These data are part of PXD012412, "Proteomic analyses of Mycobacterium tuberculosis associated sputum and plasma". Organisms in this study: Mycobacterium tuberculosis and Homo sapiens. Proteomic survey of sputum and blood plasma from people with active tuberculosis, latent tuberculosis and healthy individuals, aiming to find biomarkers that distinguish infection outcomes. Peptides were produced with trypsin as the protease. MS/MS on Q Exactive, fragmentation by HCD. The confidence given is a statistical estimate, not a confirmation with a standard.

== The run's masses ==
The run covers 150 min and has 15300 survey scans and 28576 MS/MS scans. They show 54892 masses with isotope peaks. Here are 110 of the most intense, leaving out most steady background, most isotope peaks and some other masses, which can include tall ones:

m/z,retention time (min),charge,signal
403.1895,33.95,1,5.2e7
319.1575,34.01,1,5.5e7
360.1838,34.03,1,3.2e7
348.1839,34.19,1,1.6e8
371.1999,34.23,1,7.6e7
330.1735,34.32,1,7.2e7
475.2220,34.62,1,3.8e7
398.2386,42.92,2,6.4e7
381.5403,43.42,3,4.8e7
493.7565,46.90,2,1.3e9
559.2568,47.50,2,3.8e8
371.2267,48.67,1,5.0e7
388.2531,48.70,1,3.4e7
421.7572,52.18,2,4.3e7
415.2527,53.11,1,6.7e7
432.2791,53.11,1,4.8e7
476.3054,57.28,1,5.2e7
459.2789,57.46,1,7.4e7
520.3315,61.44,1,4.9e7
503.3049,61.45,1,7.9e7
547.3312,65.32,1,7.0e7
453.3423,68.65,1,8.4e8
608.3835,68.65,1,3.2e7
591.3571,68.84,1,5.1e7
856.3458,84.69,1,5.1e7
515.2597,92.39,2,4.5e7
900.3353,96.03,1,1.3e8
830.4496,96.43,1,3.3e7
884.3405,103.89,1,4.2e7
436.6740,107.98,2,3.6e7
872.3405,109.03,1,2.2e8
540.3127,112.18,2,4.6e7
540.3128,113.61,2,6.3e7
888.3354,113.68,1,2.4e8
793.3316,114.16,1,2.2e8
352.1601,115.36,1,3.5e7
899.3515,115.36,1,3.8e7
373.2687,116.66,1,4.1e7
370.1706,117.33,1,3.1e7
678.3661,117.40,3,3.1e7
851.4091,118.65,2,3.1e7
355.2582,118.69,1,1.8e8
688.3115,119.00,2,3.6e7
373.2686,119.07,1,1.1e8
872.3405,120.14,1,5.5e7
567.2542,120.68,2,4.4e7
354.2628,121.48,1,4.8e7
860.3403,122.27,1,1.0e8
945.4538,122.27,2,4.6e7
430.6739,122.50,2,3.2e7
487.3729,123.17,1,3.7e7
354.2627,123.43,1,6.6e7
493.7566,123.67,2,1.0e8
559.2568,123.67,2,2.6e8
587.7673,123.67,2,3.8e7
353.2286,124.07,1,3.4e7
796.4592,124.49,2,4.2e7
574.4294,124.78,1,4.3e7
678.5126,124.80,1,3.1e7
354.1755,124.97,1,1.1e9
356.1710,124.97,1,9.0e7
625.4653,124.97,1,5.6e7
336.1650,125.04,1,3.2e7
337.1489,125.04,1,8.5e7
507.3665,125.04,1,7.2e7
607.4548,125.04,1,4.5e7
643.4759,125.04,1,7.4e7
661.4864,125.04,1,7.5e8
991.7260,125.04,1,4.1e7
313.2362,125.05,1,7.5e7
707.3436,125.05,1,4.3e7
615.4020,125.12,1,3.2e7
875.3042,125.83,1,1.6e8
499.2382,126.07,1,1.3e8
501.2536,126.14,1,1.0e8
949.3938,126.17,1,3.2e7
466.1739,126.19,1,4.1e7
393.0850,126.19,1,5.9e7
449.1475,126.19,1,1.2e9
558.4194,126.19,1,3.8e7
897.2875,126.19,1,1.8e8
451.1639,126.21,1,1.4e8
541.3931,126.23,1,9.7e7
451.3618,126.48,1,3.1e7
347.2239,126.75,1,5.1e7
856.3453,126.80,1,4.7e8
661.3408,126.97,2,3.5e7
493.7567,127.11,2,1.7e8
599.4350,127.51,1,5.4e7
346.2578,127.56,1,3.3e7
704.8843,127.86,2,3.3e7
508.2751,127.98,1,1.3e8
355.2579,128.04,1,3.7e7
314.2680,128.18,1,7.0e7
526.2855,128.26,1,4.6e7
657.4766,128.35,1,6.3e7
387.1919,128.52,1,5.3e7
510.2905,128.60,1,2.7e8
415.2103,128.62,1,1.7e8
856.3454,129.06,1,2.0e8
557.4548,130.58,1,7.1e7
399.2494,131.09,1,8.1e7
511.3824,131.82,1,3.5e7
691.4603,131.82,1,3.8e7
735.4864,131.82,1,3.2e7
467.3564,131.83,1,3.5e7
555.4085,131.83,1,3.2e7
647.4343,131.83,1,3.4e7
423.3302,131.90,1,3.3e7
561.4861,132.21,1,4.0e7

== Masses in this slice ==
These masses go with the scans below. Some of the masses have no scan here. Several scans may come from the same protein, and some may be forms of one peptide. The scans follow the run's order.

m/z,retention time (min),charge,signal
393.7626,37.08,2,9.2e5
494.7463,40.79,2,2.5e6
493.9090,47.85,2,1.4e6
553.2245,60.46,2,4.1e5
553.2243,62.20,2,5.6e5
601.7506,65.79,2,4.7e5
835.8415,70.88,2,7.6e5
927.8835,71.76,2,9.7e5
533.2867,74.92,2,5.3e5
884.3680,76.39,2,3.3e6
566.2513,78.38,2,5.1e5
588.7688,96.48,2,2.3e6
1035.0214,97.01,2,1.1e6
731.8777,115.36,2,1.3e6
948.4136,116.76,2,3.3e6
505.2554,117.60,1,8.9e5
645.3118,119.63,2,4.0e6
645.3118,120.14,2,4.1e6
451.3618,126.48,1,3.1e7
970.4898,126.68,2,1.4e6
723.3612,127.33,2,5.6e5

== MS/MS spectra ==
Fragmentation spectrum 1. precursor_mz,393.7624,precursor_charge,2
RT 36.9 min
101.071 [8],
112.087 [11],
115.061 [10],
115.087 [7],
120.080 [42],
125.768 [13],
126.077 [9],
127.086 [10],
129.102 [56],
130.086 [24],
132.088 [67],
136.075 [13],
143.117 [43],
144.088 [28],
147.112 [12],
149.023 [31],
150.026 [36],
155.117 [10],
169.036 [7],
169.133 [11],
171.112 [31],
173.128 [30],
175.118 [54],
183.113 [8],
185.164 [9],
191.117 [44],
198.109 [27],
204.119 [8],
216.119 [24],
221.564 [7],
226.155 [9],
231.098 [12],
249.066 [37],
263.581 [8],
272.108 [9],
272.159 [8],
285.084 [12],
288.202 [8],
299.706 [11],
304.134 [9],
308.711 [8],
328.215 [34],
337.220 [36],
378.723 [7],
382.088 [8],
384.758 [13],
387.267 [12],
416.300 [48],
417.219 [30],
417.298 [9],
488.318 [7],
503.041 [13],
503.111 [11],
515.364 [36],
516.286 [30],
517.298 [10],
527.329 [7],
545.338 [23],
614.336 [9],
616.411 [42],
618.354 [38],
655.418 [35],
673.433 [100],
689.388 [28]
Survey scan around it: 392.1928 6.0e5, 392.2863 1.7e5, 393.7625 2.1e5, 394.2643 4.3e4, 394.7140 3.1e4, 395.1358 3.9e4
Interpreted peaks: 112.087 (imm R-NH3), 129.102 (y1-H2O+), 130.086 (y1-NH3+), 143.117 (a2+), 147.112 (y1+), 171.112 (b2+), 272.159 (b3+), 299.706 (y5-H2O++), 308.711 (y5++), 328.215 (y6-H2O++), 337.220 (y6++), 384.758 (precursor-H2O++), 416.300 (y3+), 515.364 (y4+), 616.411 (y5+), 655.418 (y6-H2O+), 673.433 (y6+)
Possible peptides:
1. LGTVIRK, 60%
From: Alpha-amylase 1A (AMY1A, P0DUB6) (or a close relative), if the peptide is right

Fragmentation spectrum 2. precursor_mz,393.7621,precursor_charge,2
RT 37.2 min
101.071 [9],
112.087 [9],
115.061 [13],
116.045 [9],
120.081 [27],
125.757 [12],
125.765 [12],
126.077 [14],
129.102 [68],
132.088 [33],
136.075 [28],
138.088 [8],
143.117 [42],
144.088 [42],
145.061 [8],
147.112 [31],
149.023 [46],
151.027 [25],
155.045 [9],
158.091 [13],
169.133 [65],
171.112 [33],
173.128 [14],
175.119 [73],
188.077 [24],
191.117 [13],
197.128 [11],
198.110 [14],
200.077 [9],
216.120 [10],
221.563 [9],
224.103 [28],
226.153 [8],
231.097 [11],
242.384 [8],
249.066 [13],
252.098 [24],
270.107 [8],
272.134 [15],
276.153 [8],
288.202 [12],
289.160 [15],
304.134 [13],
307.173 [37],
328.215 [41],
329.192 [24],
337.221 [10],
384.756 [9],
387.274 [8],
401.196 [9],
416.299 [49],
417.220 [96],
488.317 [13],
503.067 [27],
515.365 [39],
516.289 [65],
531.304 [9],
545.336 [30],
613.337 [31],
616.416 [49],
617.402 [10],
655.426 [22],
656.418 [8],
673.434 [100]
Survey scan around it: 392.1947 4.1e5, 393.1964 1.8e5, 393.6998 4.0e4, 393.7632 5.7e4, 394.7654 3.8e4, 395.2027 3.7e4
Interpreted peaks: 112.087 (imm R-NH3), 129.102 (y1-H2O+), 143.117 (a2+), 147.112 (y1+), 171.112 (b2+), 328.215 (y6-H2O++), 337.221 (y6++), 384.756 (precursor-H2O++), 416.299 (y3+), 515.365 (y4+), 616.416 (y5+), 655.426 (y6-H2O+), 673.434 (y6+)
Possible peptides:
1. LGTVIRK, 80%
From: Alpha-amylase 1A (AMY1A, P0DUB6) (or a close relative), if the peptide is right

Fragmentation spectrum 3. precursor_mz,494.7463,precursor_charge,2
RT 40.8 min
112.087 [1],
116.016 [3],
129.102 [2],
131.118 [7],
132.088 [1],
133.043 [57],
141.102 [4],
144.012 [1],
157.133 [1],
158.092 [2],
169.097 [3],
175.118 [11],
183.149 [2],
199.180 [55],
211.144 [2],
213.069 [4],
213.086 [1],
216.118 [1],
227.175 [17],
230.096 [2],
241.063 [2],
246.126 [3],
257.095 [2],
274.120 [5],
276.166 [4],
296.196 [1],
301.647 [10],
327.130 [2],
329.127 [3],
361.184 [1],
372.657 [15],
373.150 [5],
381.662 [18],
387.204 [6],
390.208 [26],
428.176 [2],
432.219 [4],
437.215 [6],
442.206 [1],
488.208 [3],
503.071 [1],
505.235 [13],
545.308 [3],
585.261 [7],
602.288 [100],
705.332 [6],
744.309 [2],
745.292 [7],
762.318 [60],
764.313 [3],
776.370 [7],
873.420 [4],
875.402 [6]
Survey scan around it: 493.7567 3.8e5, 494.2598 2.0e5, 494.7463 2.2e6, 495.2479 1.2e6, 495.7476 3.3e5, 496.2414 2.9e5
Interpreted peaks: 112.087 (imm R-NH3), 133.043 (imm C(cam)), 158.092 (y1-NH3+), 175.118 (y1+), 199.180 (a2+), 213.086 (internal-PD), 227.175 (b2+), 246.126 (internal-LC[+57.0215]-CO), 274.120 (internal-LC[+57.0215]), 276.166 (y2+), 301.647 (y5++), 327.130 (internal-PDN), 372.657 (y6-H2O++), 373.150 (y6-NH3++), 381.662 (y6++), 387.204 (b3+), 390.208 (y3+), 428.176 (internal-PDNT), 488.208 (y4-NH3+), 505.235 (y4+), 585.261 (y5-NH3+), 602.288 (y5+), 744.309 (y6-H2O+), 745.292 (y6-NH3+), 762.318 (y6+), 875.402 (y7+)
Possible peptides:
1. LLC[+57.0215]PDNTR, 99%
From: Lactotransferrin (LTF, P02788)

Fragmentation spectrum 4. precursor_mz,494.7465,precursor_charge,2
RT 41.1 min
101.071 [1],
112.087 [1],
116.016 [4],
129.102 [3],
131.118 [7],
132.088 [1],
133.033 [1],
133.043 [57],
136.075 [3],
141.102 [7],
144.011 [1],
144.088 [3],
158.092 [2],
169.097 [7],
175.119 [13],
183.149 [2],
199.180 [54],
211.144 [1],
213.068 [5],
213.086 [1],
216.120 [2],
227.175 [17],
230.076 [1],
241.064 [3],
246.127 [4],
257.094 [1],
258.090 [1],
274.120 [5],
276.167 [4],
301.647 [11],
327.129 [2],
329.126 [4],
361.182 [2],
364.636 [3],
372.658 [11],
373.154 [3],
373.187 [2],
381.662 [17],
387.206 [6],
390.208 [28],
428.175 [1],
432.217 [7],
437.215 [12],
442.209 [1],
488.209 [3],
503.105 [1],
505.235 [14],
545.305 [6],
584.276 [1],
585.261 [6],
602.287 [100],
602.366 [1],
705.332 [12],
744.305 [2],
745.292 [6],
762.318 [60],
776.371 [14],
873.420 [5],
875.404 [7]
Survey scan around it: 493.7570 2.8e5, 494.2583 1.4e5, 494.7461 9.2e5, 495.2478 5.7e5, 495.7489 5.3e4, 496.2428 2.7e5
Same precursor as scan 3 and at about the same time. The peaks in common include that scan's y2+, y3+, y4+, y5+, y5++, y6+, y6++ and y7+.
Interpreted peaks: 112.087 (imm R-NH3), 133.043 (imm C(cam)), 158.092 (y1-NH3+), 175.119 (y1+), 199.180 (a2+), 213.086 (internal-PD), 227.175 (b2+), 230.076 (internal-DN), 246.127 (internal-LC[+57.0215]-CO), 258.090 (internal-C[+57.0215]P), 274.120 (internal-LC[+57.0215]), 276.167 (y2+), 301.647 (y5++), 327.129 (internal-PDN), 372.658 (y6-H2O++), 373.154 (y6-NH3++), 381.662 (y6++), 387.206 (b3+), 390.208 (y3+), 428.175 (internal-PDNT), 488.209 (y4-NH3+), 505.235 (y4+), 584.276 (y5-H2O+), 585.261 (y5-NH3+), 602.287 (y5+), 744.305 (y6-H2O+), 745.292 (y6-NH3+), 762.318 (y6+), 875.404 (y7+)
Possible peptides:
1. LLC[+57.0215]PDNTR, 99%
From: Lactotransferrin (LTF, P02788)

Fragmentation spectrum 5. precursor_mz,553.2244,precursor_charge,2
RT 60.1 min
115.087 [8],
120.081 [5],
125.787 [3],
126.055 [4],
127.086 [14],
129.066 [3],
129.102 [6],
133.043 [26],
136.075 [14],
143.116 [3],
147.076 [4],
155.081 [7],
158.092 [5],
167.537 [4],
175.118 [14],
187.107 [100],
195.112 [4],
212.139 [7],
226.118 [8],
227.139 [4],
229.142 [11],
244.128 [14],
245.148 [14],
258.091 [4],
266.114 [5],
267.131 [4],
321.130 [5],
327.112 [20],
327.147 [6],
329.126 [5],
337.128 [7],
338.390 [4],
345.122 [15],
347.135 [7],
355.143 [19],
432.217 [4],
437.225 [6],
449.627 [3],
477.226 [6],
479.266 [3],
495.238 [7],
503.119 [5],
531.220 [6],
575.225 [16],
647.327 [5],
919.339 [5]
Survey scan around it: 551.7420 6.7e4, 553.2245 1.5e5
Interpreted peaks: 133.043 (imm C(cam)), 136.075 (imm Y), 187.107 (y2+), 327.112 (internal-C[+57.0215]PS-H2O), 329.126 (y3-H2O+), 345.122 (internal-C[+57.0215]PS), 347.135 (y3+), 355.143 (internal-PPC[+57.0215]), 531.220 (y5+), 575.225 (b5+), 919.339 (b8+)
Possible peptides:
1. YGPPC[+57.0215]PSC[+57.0215]PA, 60%
From: Immunoglobulin heavy constant gamma 4 (IGHG4, P01861), if the peptide is right

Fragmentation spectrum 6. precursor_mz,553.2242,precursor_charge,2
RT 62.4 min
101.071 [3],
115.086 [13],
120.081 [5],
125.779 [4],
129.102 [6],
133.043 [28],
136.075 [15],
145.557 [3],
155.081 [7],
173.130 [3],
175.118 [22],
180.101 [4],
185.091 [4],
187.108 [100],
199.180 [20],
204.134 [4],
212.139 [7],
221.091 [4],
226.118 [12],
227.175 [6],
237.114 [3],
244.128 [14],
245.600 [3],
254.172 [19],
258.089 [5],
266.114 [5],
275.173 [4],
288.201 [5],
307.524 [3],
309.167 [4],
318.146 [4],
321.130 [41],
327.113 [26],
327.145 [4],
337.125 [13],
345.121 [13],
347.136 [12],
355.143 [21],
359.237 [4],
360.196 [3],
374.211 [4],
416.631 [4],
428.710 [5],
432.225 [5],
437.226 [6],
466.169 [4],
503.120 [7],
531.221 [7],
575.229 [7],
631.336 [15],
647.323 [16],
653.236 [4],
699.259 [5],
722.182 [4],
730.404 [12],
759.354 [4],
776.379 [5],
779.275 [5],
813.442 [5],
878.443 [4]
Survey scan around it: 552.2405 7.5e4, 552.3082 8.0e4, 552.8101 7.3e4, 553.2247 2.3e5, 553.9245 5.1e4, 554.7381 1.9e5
Interpreted peaks: 133.043 (imm C(cam)), 136.075 (imm Y), 187.108 (y2+), 221.091 (b2+), 318.146 (b3+), 327.113 (internal-C[+57.0215]PS-H2O), 345.121 (internal-C[+57.0215]PS), 347.136 (y3+), 355.143 (internal-PPC[+57.0215]), 531.221 (y5+), 575.229 (b5+), 699.259 (internal-PPC[+57.0215]PSC[+57.0215])
Possible peptides:
1. YGPPC[+57.0215]PSC[+57.0215]PA, 99%
From: Immunoglobulin heavy constant gamma 4 (IGHG4, P01861)

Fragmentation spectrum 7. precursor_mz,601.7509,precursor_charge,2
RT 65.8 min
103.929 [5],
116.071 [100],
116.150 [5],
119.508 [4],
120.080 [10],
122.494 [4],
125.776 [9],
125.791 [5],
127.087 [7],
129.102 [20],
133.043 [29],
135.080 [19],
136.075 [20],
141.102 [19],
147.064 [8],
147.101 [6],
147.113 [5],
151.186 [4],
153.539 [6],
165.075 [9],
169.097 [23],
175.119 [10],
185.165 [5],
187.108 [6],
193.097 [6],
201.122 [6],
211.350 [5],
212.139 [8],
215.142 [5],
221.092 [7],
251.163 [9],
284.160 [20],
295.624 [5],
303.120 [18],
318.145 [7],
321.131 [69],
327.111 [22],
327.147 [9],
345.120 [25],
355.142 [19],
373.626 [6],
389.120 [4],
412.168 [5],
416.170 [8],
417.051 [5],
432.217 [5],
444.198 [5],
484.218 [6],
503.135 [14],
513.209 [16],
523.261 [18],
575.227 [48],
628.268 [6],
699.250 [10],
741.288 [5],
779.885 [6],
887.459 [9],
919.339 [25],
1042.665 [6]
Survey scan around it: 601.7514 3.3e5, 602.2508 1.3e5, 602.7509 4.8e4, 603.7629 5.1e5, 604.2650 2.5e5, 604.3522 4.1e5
Relative to scan 6, the neutral mass is about 97.05 Da heavier. Recurring here: scan 6's b2+, b3+ and b5+. Shifted by that mass: scan 6's y2+ to 284.160 (y3+ here).
Interpreted peaks: 116.071 (y1+), 133.043 (imm C(cam)), 136.075 (imm Y), 169.097 (y2-H2O+), 187.108 (y2+), 193.097 (a2+), 221.092 (b2+), 284.160 (y3+), 318.145 (b3+), 327.111 (internal-C[+57.0215]PS-H2O), 345.120 (internal-C[+57.0215]PS), 355.142 (internal-PPC[+57.0215]), 513.209 (y5-H2O+), 575.227 (b5+), 919.339 (b8+)
Possible peptides:
1. YGPPC[+57.0215]PSC[+57.0215]PAP, 99%
From: Immunoglobulin heavy constant gamma 4 (IGHG4, P01861)

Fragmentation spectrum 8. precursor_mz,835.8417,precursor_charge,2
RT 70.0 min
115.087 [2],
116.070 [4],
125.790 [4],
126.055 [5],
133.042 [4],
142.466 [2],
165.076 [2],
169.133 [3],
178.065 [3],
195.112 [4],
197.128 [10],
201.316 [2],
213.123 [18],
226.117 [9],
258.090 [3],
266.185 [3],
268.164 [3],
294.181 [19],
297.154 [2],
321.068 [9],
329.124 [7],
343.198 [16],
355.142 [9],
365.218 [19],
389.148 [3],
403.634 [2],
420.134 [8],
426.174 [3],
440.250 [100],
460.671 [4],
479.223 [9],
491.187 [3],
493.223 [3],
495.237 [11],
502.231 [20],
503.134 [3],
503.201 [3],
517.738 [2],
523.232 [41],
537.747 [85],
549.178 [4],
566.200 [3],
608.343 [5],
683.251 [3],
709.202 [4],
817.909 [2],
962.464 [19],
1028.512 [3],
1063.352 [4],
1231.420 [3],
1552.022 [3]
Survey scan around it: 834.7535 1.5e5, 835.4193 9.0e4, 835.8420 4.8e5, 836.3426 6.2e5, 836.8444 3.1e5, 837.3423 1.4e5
Interpreted peaks: 133.042 (a1+), 268.164 (internal-PVA), 294.181 (internal-PPV), 321.068 (b2+), 329.124 (internal-C[+57.0215]PA), 343.198 (y4+), 355.142 (internal-C[+57.0215]PP), 365.218 (internal-APPV), 389.148 (internal-C[+57.0215]VE), 420.134 (b3+), 440.250 (y5+), 523.232 (internal-PPC[+57.0215]PA), 549.178 (b4+), 608.343 (y7+), 709.202 (b5+), 962.464 (y10+), 1063.352 (b8+), 1231.420 (b10+)
Possible peptides:
1. C[+57.0215]C[+57.0215]VEC[+57.0215]PPC[+57.0215]PAPPVAG, 99%
From: Immunoglobulin heavy constant gamma 2 (IGHG2, P01859)

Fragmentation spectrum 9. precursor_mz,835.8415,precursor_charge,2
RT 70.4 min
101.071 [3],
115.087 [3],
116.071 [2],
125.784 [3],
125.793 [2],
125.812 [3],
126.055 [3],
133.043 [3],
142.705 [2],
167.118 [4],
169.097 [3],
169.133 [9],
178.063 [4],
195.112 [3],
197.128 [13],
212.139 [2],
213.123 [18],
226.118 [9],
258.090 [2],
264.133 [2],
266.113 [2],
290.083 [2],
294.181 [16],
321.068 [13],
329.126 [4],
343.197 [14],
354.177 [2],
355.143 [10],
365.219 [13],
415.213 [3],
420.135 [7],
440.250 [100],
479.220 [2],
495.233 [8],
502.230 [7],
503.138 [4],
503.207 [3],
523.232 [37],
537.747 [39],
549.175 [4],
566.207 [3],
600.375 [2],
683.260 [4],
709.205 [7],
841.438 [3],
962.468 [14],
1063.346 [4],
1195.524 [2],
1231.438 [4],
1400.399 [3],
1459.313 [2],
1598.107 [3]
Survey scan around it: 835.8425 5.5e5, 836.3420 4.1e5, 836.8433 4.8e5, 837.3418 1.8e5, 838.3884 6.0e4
Same precursor as scan 8 and at about the same time. Recurring here: that scan's b3+, b4+, b5+, b8+, b10+, y4+, y5+ and y10+.
Interpreted peaks: 133.043 (a1+), 294.181 (internal-PPV), 321.068 (b2+), 329.126 (internal-C[+57.0215]PA), 343.197 (y4+), 355.143 (internal-C[+57.0215]PP), 365.219 (internal-APPV), 420.135 (b3+), 440.250 (y5+), 523.232 (internal-PPC[+57.0215]PA), 549.175 (b4+), 709.205 (b5+), 962.468 (y10+), 1063.346 (b8+), 1231.438 (b10+)
Possible peptides:
1. C[+57.0215]C[+57.0215]VEC[+57.0215]PPC[+57.0215]PAPPVAG, 99%
From: Immunoglobulin heavy constant gamma 2 (IGHG2, P01859)

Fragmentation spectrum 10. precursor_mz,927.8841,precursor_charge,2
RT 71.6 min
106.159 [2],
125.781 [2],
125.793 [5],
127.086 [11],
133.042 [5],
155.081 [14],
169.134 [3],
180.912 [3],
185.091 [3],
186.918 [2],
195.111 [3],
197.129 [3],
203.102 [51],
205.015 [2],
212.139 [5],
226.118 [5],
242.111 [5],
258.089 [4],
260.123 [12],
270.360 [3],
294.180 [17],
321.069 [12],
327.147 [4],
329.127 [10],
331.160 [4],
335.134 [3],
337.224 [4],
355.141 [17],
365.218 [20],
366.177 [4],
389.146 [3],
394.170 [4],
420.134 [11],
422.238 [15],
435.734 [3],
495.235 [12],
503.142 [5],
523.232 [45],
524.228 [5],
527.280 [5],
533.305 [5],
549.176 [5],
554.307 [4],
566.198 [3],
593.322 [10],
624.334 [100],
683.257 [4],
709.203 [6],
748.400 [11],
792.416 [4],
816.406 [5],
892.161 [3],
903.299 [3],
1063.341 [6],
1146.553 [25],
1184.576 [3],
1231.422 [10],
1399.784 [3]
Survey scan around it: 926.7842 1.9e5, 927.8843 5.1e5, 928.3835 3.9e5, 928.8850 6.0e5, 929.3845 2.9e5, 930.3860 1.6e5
Against scan 8, the neutral mass is about 184.08 Da heavier. Shared peaks include that scan's b2+, b3+, b4+, b5+, b8+ and b10+. Moved by the same mass: scan 8's y4+ to 527.280 (y6+ here), y5+ to 624.334 (y7+ here), y7+ to 792.416 (y9+ here), y10+ to 1146.553 (y12+ here).
Interpreted peaks: 127.086 (internal-GP-CO), 133.042 (a1+), 155.081 (internal-GP), 169.134 (internal-PV-CO), 185.091 (y2-H2O+), 195.111 (internal-PP), 197.129 (internal-PV), 203.102 (y2+), 226.118 (internal-AGP), 242.111 (y3-H2O+), 258.089 (internal-C[+57.0215]P), 260.123 (y3+), 294.180 (internal-PPV), 321.069 (b2+), 329.127 (internal-C[+57.0215]PA), 331.160 (y4+), 355.141 (internal-C[+57.0215]PP), 365.218 (internal-APPV), 389.146 (internal-C[+57.0215]VE), 420.134 (b3+), 422.238 (internal-PPVAG), 523.232 (internal-PPC[+57.0215]PA), 527.280 (y6+), 533.305 (internal-PAPPVA), 549.176 (b4+), 624.334 (y7+), 709.203 (b5+), 792.416 (y9+), 903.299 (b7+), 1063.341 (b8+), 1146.553 (y12+), 1231.422 (b10+)
Possible peptides:
1. C[+57.0215]C[+57.0215]VEC[+57.0215]PPC[+57.0215]PAPPVAGPS, 99%
From: Immunoglobulin heavy constant gamma 2 (IGHG2, P01859)

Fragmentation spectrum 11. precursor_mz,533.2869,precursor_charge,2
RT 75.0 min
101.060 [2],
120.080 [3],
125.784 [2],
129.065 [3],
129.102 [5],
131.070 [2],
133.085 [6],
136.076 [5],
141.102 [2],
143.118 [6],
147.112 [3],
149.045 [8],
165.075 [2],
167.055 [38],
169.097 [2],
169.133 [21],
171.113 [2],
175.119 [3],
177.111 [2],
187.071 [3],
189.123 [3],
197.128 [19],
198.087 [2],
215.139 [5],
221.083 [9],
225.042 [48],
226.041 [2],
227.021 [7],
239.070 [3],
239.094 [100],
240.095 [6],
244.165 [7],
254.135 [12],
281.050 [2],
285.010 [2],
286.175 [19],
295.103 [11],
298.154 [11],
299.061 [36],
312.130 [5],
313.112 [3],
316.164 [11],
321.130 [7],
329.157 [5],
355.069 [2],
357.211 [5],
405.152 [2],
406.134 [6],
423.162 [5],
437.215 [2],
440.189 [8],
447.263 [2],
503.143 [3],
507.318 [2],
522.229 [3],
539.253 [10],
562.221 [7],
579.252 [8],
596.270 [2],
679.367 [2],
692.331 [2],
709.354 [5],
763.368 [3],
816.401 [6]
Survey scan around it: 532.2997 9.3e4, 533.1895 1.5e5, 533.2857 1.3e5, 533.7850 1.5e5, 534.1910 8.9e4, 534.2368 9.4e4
Interpreted peaks: nothing assigned
Possible peptides: none found

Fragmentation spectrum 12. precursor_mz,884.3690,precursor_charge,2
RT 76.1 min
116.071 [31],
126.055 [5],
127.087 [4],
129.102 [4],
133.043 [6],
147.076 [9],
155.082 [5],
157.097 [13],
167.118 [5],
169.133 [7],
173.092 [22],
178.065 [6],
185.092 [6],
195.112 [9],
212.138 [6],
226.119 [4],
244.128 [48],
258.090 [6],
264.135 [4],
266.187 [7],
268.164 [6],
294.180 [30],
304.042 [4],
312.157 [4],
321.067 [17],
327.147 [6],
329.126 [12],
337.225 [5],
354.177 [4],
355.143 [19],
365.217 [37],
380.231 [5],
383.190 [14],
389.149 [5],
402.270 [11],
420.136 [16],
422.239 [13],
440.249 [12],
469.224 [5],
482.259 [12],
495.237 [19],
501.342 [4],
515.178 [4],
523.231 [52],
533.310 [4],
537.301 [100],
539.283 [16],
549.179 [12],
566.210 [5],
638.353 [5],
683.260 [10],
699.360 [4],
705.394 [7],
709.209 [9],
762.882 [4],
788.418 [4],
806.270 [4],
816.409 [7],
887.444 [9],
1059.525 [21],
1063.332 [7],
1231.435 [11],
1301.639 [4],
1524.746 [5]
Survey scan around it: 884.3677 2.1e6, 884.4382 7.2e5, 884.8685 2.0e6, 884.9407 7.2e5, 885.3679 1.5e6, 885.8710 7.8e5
Compared with scan 10, the neutral mass is about 87.03 Da lighter. Shared peaks include that scan's b2+, b3+, b4+, b5+ and b10+. Shifted by that mass: scan 10's y2+ to 116.071 (y1+ here), y3+ to 173.092 (y2+ here), y4+ to 244.128 (y3+ here), y6+ to 440.249 (y5+ here), y7+ to 537.301 (y6+ here).
Interpreted peaks: 116.071 (y1+), 133.043 (a1+), 155.082 (y2-H2O+), 167.118 (internal-PP-CO), 173.092 (y2+), 195.112 (internal-PP), 226.119 (y3-H2O+), 244.128 (y3+), 258.090 (internal-C[+57.0215]P), 268.164 (internal-PVA), 294.180 (internal-PPV), 321.067 (b2+), 329.126 (internal-C[+57.0215]PA), 355.143 (internal-C[+57.0215]PP), 365.217 (internal-APPV), 389.149 (internal-C[+57.0215]VE), 420.136 (b3+), 422.239 (internal-PPVAG), 440.249 (y5+), 523.231 (internal-PPC[+57.0215]PA), 533.310 (internal-PAPPVA), 537.301 (y6+), 549.179 (b4+), 705.394 (y8+), 709.209 (b5+), 1059.525 (y11+), 1231.435 (b10+)
Possible peptides:
1. C[+57.0215]C[+57.0215]VEC[+57.0215]PPC[+57.0215]PAPPVAGP, 99%
From: Immunoglobulin heavy constant gamma 2 (IGHG2, P01859)

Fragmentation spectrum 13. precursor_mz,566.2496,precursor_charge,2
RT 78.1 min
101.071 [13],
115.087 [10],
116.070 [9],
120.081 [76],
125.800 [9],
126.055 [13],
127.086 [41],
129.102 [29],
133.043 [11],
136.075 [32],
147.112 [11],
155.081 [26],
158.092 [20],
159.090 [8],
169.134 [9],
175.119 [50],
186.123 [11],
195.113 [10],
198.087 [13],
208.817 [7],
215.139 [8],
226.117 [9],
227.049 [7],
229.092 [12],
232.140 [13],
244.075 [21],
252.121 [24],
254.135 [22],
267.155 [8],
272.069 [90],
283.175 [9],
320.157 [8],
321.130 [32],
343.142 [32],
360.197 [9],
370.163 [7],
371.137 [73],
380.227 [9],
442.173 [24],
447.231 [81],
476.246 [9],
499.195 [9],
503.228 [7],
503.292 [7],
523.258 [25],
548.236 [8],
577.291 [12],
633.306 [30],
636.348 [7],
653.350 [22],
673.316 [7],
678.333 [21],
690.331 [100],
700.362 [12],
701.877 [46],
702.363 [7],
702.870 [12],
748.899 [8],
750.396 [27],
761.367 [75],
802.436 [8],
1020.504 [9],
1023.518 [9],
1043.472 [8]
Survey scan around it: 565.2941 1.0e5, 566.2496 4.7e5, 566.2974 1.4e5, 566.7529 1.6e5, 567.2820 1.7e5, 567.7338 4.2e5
Interpreted peaks: 101.071 (imm Q), 158.092 (y1-NH3+), 159.090 (imm W), 175.119 (y1+), 244.075 (a2+), 272.069 (b2+), 343.142 (a3+), 371.137 (b3+), 442.173 (b4+), 447.231 (y4+), 499.195 (b5+), 633.306 (y5+), 690.331 (y6+), 761.367 (y7+)
Possible peptides:
1. C[+39.9949]QVAGWGSQR, 70%
From: Azurocidin (AZU1, P20160), if the peptide is right

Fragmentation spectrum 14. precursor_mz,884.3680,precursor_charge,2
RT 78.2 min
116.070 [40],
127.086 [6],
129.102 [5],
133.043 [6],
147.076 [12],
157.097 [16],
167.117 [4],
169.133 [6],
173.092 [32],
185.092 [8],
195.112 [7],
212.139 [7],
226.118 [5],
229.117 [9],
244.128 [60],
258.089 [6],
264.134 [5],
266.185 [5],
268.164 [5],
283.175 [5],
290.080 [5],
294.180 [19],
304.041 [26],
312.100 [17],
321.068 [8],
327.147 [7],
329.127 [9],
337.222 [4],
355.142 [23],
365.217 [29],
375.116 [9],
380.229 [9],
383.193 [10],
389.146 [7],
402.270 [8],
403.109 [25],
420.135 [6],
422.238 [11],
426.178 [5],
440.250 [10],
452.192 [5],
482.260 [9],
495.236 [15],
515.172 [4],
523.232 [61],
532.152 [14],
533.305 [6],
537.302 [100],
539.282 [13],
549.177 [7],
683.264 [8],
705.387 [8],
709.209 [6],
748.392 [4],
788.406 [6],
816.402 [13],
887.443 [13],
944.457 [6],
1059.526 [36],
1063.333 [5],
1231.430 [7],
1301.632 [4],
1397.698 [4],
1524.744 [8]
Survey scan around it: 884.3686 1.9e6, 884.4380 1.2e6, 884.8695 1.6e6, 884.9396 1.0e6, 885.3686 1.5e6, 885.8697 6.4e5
Same precursor as scan 12, but 2 min later. The peaks in common include scan 12's b10+, y1+, y2+, y3+, y5+, y6+, y8+ and y11+.
Interpreted peaks: 116.070 (y1+), 133.043 (a1+), 173.092 (y2+), 226.118 (y3-H2O+), 244.128 (y3+), 268.164 (internal-PVA), 294.180 (internal-PPV), 321.068 (b2+), 329.127 (internal-C[+57.0215]PA), 355.142 (internal-C[+57.0215]PP), 365.217 (internal-APPV), 389.146 (internal-C[+57.0215]VE), 420.135 (b3+), 422.238 (internal-PPVAG), 426.178 (internal-PC[+57.0215]PA), 440.250 (y5+), 452.192 (internal-PPC[+57.0215]P), 515.172 (internal-C[+57.0215]PPC[+57.0215]), 523.232 (internal-PPC[+57.0215]PA), 533.305 (internal-PAPPVA), 537.302 (y6+), 549.177 (b4+), 705.387 (y8+), 709.209 (b5+), 1059.526 (y11+), 1063.333 (b8+), 1231.430 (b10+)
Possible peptides:
1. C[+57.0215]C[+57.0215]VEC[+57.0215]PPC[+57.0215]PAPPVAGP, 99%
From: Immunoglobulin heavy constant gamma 2 (IGHG2, P01859)

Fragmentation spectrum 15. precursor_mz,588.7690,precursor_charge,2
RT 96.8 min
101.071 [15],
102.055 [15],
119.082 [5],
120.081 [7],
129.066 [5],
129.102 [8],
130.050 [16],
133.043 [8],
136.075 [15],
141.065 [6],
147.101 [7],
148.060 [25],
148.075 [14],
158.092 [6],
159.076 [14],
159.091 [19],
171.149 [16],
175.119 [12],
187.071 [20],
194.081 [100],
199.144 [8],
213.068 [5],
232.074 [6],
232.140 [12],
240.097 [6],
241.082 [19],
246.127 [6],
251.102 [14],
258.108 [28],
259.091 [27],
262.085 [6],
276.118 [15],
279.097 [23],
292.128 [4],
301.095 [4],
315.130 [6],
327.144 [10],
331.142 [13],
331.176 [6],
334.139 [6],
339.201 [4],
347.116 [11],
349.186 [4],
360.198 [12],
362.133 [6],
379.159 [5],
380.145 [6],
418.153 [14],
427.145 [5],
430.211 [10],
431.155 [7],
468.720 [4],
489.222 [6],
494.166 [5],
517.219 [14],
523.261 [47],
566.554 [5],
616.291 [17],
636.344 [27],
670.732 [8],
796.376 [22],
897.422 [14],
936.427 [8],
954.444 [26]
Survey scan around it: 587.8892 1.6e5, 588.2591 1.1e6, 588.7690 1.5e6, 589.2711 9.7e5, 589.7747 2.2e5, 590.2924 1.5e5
Interpreted peaks: 101.071 (imm Q), 102.055 (imm E), 130.050 (y1-H2O+), 133.043 (imm C(cam)), 148.060 (y1+), 159.091 (imm W), 171.149 (a2+), 199.144 (b2+), 258.108 (y2-H2O+), 259.091 (y2-NH3+), 276.118 (y2+), 315.130 (internal-GEQ), 331.142 (internal-C[+57.0215]AV), 418.153 (internal-WC[+57.0215]A), 616.291 (b5+)
Possible peptides:
1. VVWC[+57.0215]AVGEQE, 80%
From: Lactotransferrin (LTF, P02788), if the peptide is right

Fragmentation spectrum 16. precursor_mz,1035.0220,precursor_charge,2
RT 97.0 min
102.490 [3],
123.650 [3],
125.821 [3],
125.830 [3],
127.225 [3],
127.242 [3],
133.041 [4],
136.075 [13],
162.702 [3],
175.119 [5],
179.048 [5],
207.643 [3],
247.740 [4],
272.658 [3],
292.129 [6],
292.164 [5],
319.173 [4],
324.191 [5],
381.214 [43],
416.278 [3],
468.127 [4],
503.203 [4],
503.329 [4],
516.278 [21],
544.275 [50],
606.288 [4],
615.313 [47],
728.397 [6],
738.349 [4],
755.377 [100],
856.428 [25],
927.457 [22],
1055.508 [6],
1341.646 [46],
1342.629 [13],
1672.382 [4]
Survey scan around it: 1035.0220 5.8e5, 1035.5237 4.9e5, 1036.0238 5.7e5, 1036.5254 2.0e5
Interpreted peaks: 136.075 (imm Y), 175.119 (y1+), 292.129 (internal-GYA), 319.173 (y3+), 324.191 (b3+), 381.214 (b4+), 516.278 (a5+), 544.275 (b5+), 615.313 (b6+), 728.397 (b7+), 738.349 (y8-NH3+), 755.377 (y8+), 856.428 (y9+), 927.457 (y10+), 1341.646 (y14+)
Possible peptides:
1. [-17.0265]-QIVGYAIGTQQATPGPANSGR, 99%
From: Cell adhesion molecule CEACAM1 (CEACAM1, P13688)

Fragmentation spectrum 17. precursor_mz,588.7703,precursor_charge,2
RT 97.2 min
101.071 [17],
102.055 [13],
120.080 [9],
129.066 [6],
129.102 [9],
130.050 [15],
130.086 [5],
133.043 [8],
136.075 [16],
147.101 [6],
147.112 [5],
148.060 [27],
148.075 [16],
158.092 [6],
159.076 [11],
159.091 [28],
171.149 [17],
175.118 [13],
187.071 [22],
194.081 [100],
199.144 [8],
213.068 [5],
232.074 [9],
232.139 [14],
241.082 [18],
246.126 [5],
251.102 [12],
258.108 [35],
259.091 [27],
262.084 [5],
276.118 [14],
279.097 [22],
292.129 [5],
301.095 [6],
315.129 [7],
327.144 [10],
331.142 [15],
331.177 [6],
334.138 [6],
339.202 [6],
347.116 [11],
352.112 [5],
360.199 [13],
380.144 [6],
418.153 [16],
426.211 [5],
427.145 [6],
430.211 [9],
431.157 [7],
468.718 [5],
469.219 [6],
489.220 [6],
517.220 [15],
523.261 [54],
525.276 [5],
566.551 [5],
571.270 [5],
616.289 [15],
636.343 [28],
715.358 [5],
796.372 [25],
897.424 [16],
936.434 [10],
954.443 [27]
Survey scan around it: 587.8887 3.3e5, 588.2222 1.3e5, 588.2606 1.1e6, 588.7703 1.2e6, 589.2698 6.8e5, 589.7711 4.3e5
Interpreted peaks: 101.071 (imm Q), 102.055 (imm E), 130.050 (y1-H2O+), 133.043 (imm C(cam)), 148.060 (y1+), 159.091 (imm W), 171.149 (a2+), 199.144 (b2+), 258.108 (y2-H2O+), 259.091 (y2-NH3+), 276.118 (y2+), 315.129 (internal-GEQ), 331.142 (internal-C[+57.0215]AV), 418.153 (internal-WC[+57.0215]A), 517.220 (internal-VWC[+57.0215]A), 616.289 (b5+), 715.358 (b6+)
Possible peptides:
1. VVWC[+57.0215]AVGEQE, 99%
From: Lactotransferrin (LTF, P02788)

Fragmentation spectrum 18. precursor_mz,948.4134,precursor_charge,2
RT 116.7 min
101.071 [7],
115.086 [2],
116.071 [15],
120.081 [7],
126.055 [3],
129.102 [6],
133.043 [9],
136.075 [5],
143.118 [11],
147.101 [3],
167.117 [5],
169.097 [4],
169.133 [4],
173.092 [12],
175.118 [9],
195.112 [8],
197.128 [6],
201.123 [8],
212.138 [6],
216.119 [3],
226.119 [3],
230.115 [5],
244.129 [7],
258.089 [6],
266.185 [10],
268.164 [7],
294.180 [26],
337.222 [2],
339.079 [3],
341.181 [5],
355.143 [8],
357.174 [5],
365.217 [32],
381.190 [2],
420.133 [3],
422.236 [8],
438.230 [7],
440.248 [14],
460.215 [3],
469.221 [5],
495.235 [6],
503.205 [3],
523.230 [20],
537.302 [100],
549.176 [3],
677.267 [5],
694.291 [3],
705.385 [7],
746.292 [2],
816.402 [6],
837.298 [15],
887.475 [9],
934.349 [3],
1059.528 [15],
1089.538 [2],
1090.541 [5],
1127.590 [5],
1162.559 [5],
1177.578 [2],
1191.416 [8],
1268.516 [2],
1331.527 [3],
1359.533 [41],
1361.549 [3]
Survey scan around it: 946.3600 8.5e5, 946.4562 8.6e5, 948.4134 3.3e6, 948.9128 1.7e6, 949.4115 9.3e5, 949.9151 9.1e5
Relative to scan 12, this peptide measures about 128.09 Da heavier. The peaks in common include scan 12's y1+, y2+, y3+, y5+, y6+, y8+ and y11+. Moved by the same mass: that scan's b4+ to 677.267 (b5+ here), b5+ to 837.298 (b6+ here), b10+ to 1359.533 (b11+ here).
Interpreted peaks: 116.071 (y1+), 133.043 (imm C(cam)), 167.117 (internal-PP-CO), 169.097 (internal-PA), 169.133 (internal-PV-CO), 173.092 (y2+), 195.112 (internal-PP), 197.128 (internal-PV), 226.119 (y3-H2O+), 244.129 (y3+), 258.089 (internal-C[+57.0215]P), 268.164 (internal-PVA), 294.180 (internal-PPV), 355.143 (internal-C[+57.0215]PP), 365.217 (internal-APPV), 420.133 (internal-C[+57.0215]C[+57.0215]V), 422.236 (internal-PPVAG), 440.248 (y5+), 523.230 (internal-PPC[+57.0215]PA), 537.302 (y6+), 549.176 (internal-C[+57.0215]C[+57.0215]VE), 677.267 (b5+), 705.385 (y8+), 837.298 (b6+), 934.349 (b7+), 1059.528 (y11+), 1331.527 (a11+), 1359.533 (b11+)
Possible peptides:
1. KC[+57.0215]C[+57.0215]VEC[+57.0215]PPC[+57.0215]PAPPVAGP, 99%
From: Immunoglobulin heavy constant gamma 2 (IGHG2, P01859)

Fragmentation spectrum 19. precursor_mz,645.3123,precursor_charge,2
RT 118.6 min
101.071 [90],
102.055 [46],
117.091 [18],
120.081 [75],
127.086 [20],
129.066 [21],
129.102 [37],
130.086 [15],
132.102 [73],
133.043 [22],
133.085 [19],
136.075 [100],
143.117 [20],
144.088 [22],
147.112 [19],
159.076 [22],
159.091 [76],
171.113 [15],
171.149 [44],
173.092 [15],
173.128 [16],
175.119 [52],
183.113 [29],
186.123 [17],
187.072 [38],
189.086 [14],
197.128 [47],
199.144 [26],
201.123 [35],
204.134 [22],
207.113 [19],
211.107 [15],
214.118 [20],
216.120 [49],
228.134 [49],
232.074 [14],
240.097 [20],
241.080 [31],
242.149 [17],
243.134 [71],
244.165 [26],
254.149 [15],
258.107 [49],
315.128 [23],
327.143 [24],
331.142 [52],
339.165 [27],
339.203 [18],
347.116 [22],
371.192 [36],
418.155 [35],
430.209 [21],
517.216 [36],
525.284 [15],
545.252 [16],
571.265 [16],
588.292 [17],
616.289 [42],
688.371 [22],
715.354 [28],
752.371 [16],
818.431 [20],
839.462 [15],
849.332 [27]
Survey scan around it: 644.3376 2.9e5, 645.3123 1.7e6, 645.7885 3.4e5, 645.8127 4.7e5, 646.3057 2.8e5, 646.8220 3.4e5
Relative to scan 17, the neutral mass is about 113.08 Da heavier. Recurring here: scan 17's b2+, b5+ and b6+.
Interpreted peaks: 101.071 (imm Q), 102.055 (imm E), 132.102 (y1+), 133.043 (imm C(cam)), 159.091 (imm W), 171.149 (a2+), 199.144 (b2+), 228.134 (internal-AVG), 243.134 (y2-H2O+), 315.128 (internal-GEQ), 331.142 (internal-C[+57.0215]AV), 371.192 (y3-H2O+), 418.155 (internal-WC[+57.0215]A), 545.252 (b4+), 588.292 (a5+), 616.289 (b5+), 715.354 (b6+)
Possible peptides:
1. VVWC[+57.0215]AVGEQEL, 99%
From: Lactotransferrin (LTF, P02788)

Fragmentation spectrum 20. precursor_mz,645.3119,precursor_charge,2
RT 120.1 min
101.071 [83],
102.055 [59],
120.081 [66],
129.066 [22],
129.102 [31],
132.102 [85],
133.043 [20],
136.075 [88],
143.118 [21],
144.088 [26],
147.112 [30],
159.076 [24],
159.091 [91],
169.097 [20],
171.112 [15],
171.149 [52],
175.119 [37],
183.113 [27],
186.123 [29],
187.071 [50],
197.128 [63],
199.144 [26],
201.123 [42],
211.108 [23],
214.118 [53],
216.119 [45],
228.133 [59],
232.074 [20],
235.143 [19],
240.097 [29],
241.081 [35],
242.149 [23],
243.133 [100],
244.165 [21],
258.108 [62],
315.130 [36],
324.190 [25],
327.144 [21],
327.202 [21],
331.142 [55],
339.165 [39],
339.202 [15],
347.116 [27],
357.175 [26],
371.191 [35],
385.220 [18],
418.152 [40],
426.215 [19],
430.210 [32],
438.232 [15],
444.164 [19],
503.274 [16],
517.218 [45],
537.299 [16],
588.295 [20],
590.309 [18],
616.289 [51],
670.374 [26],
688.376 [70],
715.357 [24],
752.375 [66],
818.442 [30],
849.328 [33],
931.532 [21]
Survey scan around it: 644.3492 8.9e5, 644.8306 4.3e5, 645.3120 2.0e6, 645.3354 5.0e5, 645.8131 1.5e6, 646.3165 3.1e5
Same precursor as scan 19. Recurring here: scan 19's b2+, b5+, b6+ and y1+.
Interpreted peaks: 101.071 (imm Q), 102.055 (imm E), 132.102 (y1+), 133.043 (imm C(cam)), 159.091 (imm W), 171.149 (a2+), 199.144 (b2+), 228.133 (internal-AVG), 243.133 (y2-H2O+), 315.130 (internal-GEQ), 331.142 (internal-C[+57.0215]AV), 357.175 (internal-AVGE), 371.191 (y3-H2O+), 385.220 (b3+), 418.152 (internal-WC[+57.0215]A), 517.218 (internal-VWC[+57.0215]A), 588.295 (a5+), 616.289 (b5+), 715.357 (b6+)
Possible peptides:
1. VVWC[+57.0215]AVGEQEL, 99%
From: Lactotransferrin (LTF, P02788)

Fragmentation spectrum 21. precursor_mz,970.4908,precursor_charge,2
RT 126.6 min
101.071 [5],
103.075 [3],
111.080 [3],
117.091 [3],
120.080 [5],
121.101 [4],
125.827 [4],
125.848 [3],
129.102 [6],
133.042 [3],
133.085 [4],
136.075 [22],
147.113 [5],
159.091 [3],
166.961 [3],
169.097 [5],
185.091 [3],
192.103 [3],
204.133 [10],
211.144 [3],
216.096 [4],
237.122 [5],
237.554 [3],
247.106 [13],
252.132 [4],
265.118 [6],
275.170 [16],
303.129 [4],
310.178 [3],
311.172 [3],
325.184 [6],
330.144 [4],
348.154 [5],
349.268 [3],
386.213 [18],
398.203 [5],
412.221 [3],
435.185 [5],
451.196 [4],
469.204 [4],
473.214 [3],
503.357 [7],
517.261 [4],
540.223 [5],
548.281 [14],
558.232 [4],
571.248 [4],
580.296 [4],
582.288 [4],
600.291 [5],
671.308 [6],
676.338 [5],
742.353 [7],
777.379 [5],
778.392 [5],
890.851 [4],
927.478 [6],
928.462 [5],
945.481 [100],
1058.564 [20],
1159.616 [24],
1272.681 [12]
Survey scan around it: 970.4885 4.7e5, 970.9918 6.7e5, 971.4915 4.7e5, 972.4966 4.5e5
Interpreted peaks: 101.071 (imm Q), 129.102 (y1-H2O+), 133.042 (imm C(cam)), 136.075 (imm Y), 147.113 (y1+), 169.097 (internal-PA), 204.133 (y2+), 211.144 (internal-LP), 216.096 (internal-SQ), 237.122 (a2+), 247.106 (b2-H2O+), 265.118 (b2+), 275.170 (y3+), 303.129 (internal-SSQ), 348.154 (b3-H2O+), 398.203 (internal-PATQ), 435.185 (b4-H2O+), 473.214 (internal-QC[+57.0215]LA), 540.223 (b5+), 548.281 (y5+), 558.232 (internal-PATQC[+57.0215]), 580.296 (y11++), 676.338 (y6+), 777.379 (y7+), 927.478 (y9-H2O+), 928.462 (y9-NH3+), 945.481 (y9+), 1058.564 (y10+), 1159.616 (y11+), 1272.681 (y12+)
Possible peptides:
1. YTTSSQLTLPATQC[+57.0215]LAGK, 99%
From: Immunoglobulin heavy constant alpha 1 (IGHA1, P01876)

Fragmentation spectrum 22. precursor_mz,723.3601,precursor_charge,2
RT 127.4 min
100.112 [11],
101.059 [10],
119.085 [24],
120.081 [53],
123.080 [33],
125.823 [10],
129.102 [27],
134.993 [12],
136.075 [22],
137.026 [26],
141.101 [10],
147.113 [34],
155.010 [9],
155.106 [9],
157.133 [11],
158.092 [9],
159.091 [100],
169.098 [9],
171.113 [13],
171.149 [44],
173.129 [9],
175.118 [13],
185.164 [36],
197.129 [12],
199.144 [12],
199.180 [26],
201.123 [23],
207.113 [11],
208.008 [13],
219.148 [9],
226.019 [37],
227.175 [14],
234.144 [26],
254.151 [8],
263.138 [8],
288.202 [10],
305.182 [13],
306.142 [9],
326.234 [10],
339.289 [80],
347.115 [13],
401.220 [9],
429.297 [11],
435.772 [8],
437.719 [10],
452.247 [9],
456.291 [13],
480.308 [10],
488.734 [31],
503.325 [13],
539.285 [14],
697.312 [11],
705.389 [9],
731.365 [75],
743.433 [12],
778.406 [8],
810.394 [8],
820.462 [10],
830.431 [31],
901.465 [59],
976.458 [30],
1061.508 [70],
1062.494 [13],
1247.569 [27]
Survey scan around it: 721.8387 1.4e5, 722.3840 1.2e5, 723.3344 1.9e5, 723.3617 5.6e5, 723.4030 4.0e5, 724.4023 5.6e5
Interpreted peaks: 158.092 (y1-NH3+), 159.091 (imm W), 171.149 (a2+), 175.118 (y1+), 199.144 (b2+), 288.202 (y2+), 731.365 (y6+), 830.431 (y7+), 901.465 (y8+), 1061.508 (y9+), 1247.569 (y10+)
Possible peptides:
1. VVWC[+57.0215]AVGEQELR, 99%
From: Lactotransferrin (LTF, P02788)

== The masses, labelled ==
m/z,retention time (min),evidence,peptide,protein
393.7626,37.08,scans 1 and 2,LGTVIRK (uncertain),"AMY1A (or a close relative), if the peptide is right"
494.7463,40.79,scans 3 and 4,LLC[+57.0215]PDNTR,LTF
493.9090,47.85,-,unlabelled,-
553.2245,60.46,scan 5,YGPPC[+57.0215]PSC[+57.0215]PA (uncertain),"IGHG4, if the peptide is right"
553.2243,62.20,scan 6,YGPPC[+57.0215]PSC[+57.0215]PA,IGHG4
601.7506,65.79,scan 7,YGPPC[+57.0215]PSC[+57.0215]PAP,IGHG4
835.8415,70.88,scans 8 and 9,C[+57.0215]C[+57.0215]VEC[+57.0215]PPC[+57.0215]PAPPVAG,IGHG2
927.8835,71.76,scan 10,C[+57.0215]C[+57.0215]VEC[+57.0215]PPC[+57.0215]PAPPVAGPS,IGHG2
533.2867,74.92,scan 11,unlabelled,-
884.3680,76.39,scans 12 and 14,C[+57.0215]C[+57.0215]VEC[+57.0215]PPC[+57.0215]PAPPVAGP,IGHG2
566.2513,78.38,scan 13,C[+39.9949]QVAGWGSQR (uncertain),"AZU1, if the peptide is right"
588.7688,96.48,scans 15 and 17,VVWC[+57.0215]AVGEQE,LTF
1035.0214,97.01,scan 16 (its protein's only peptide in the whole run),[-17.0265]-QIVGYAIGTQQATPGPANSGR,CEACAM1 (rests on one peptide)
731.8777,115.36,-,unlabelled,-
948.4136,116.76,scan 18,KC[+57.0215]C[+57.0215]VEC[+57.0215]PPC[+57.0215]PAPPVAGP,IGHG2
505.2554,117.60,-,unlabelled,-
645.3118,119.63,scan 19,VVWC[+57.0215]AVGEQEL,LTF
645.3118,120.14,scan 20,VVWC[+57.0215]AVGEQEL,LTF
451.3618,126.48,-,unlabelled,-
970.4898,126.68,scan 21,YTTSSQLTLPATQC[+57.0215]LAGK,IGHA1
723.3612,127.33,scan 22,VVWC[+57.0215]AVGEQELR,LTF

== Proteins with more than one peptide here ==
- Scans 3, 4, 17, 19, 20 and 22: 4 peptides of Lactotransferrin (LTF, P02788). These scans cover residues 248-255 and 364-375 of its 710 residues. Scan 15 may belong here too.
- Scans 6 and 7: 2 peptides of Immunoglobulin heavy constant gamma 4 (IGHG4, P01861). These scans cover residues 102-112 of its 396 residues. Scan 5 may belong here too.
- Scans 8, 9, 10, 12, 14 and 18: 4 peptides of Immunoglobulin heavy constant gamma 2 (IGHG2, P01859). These scans cover residues 101-118 of its 395 residues.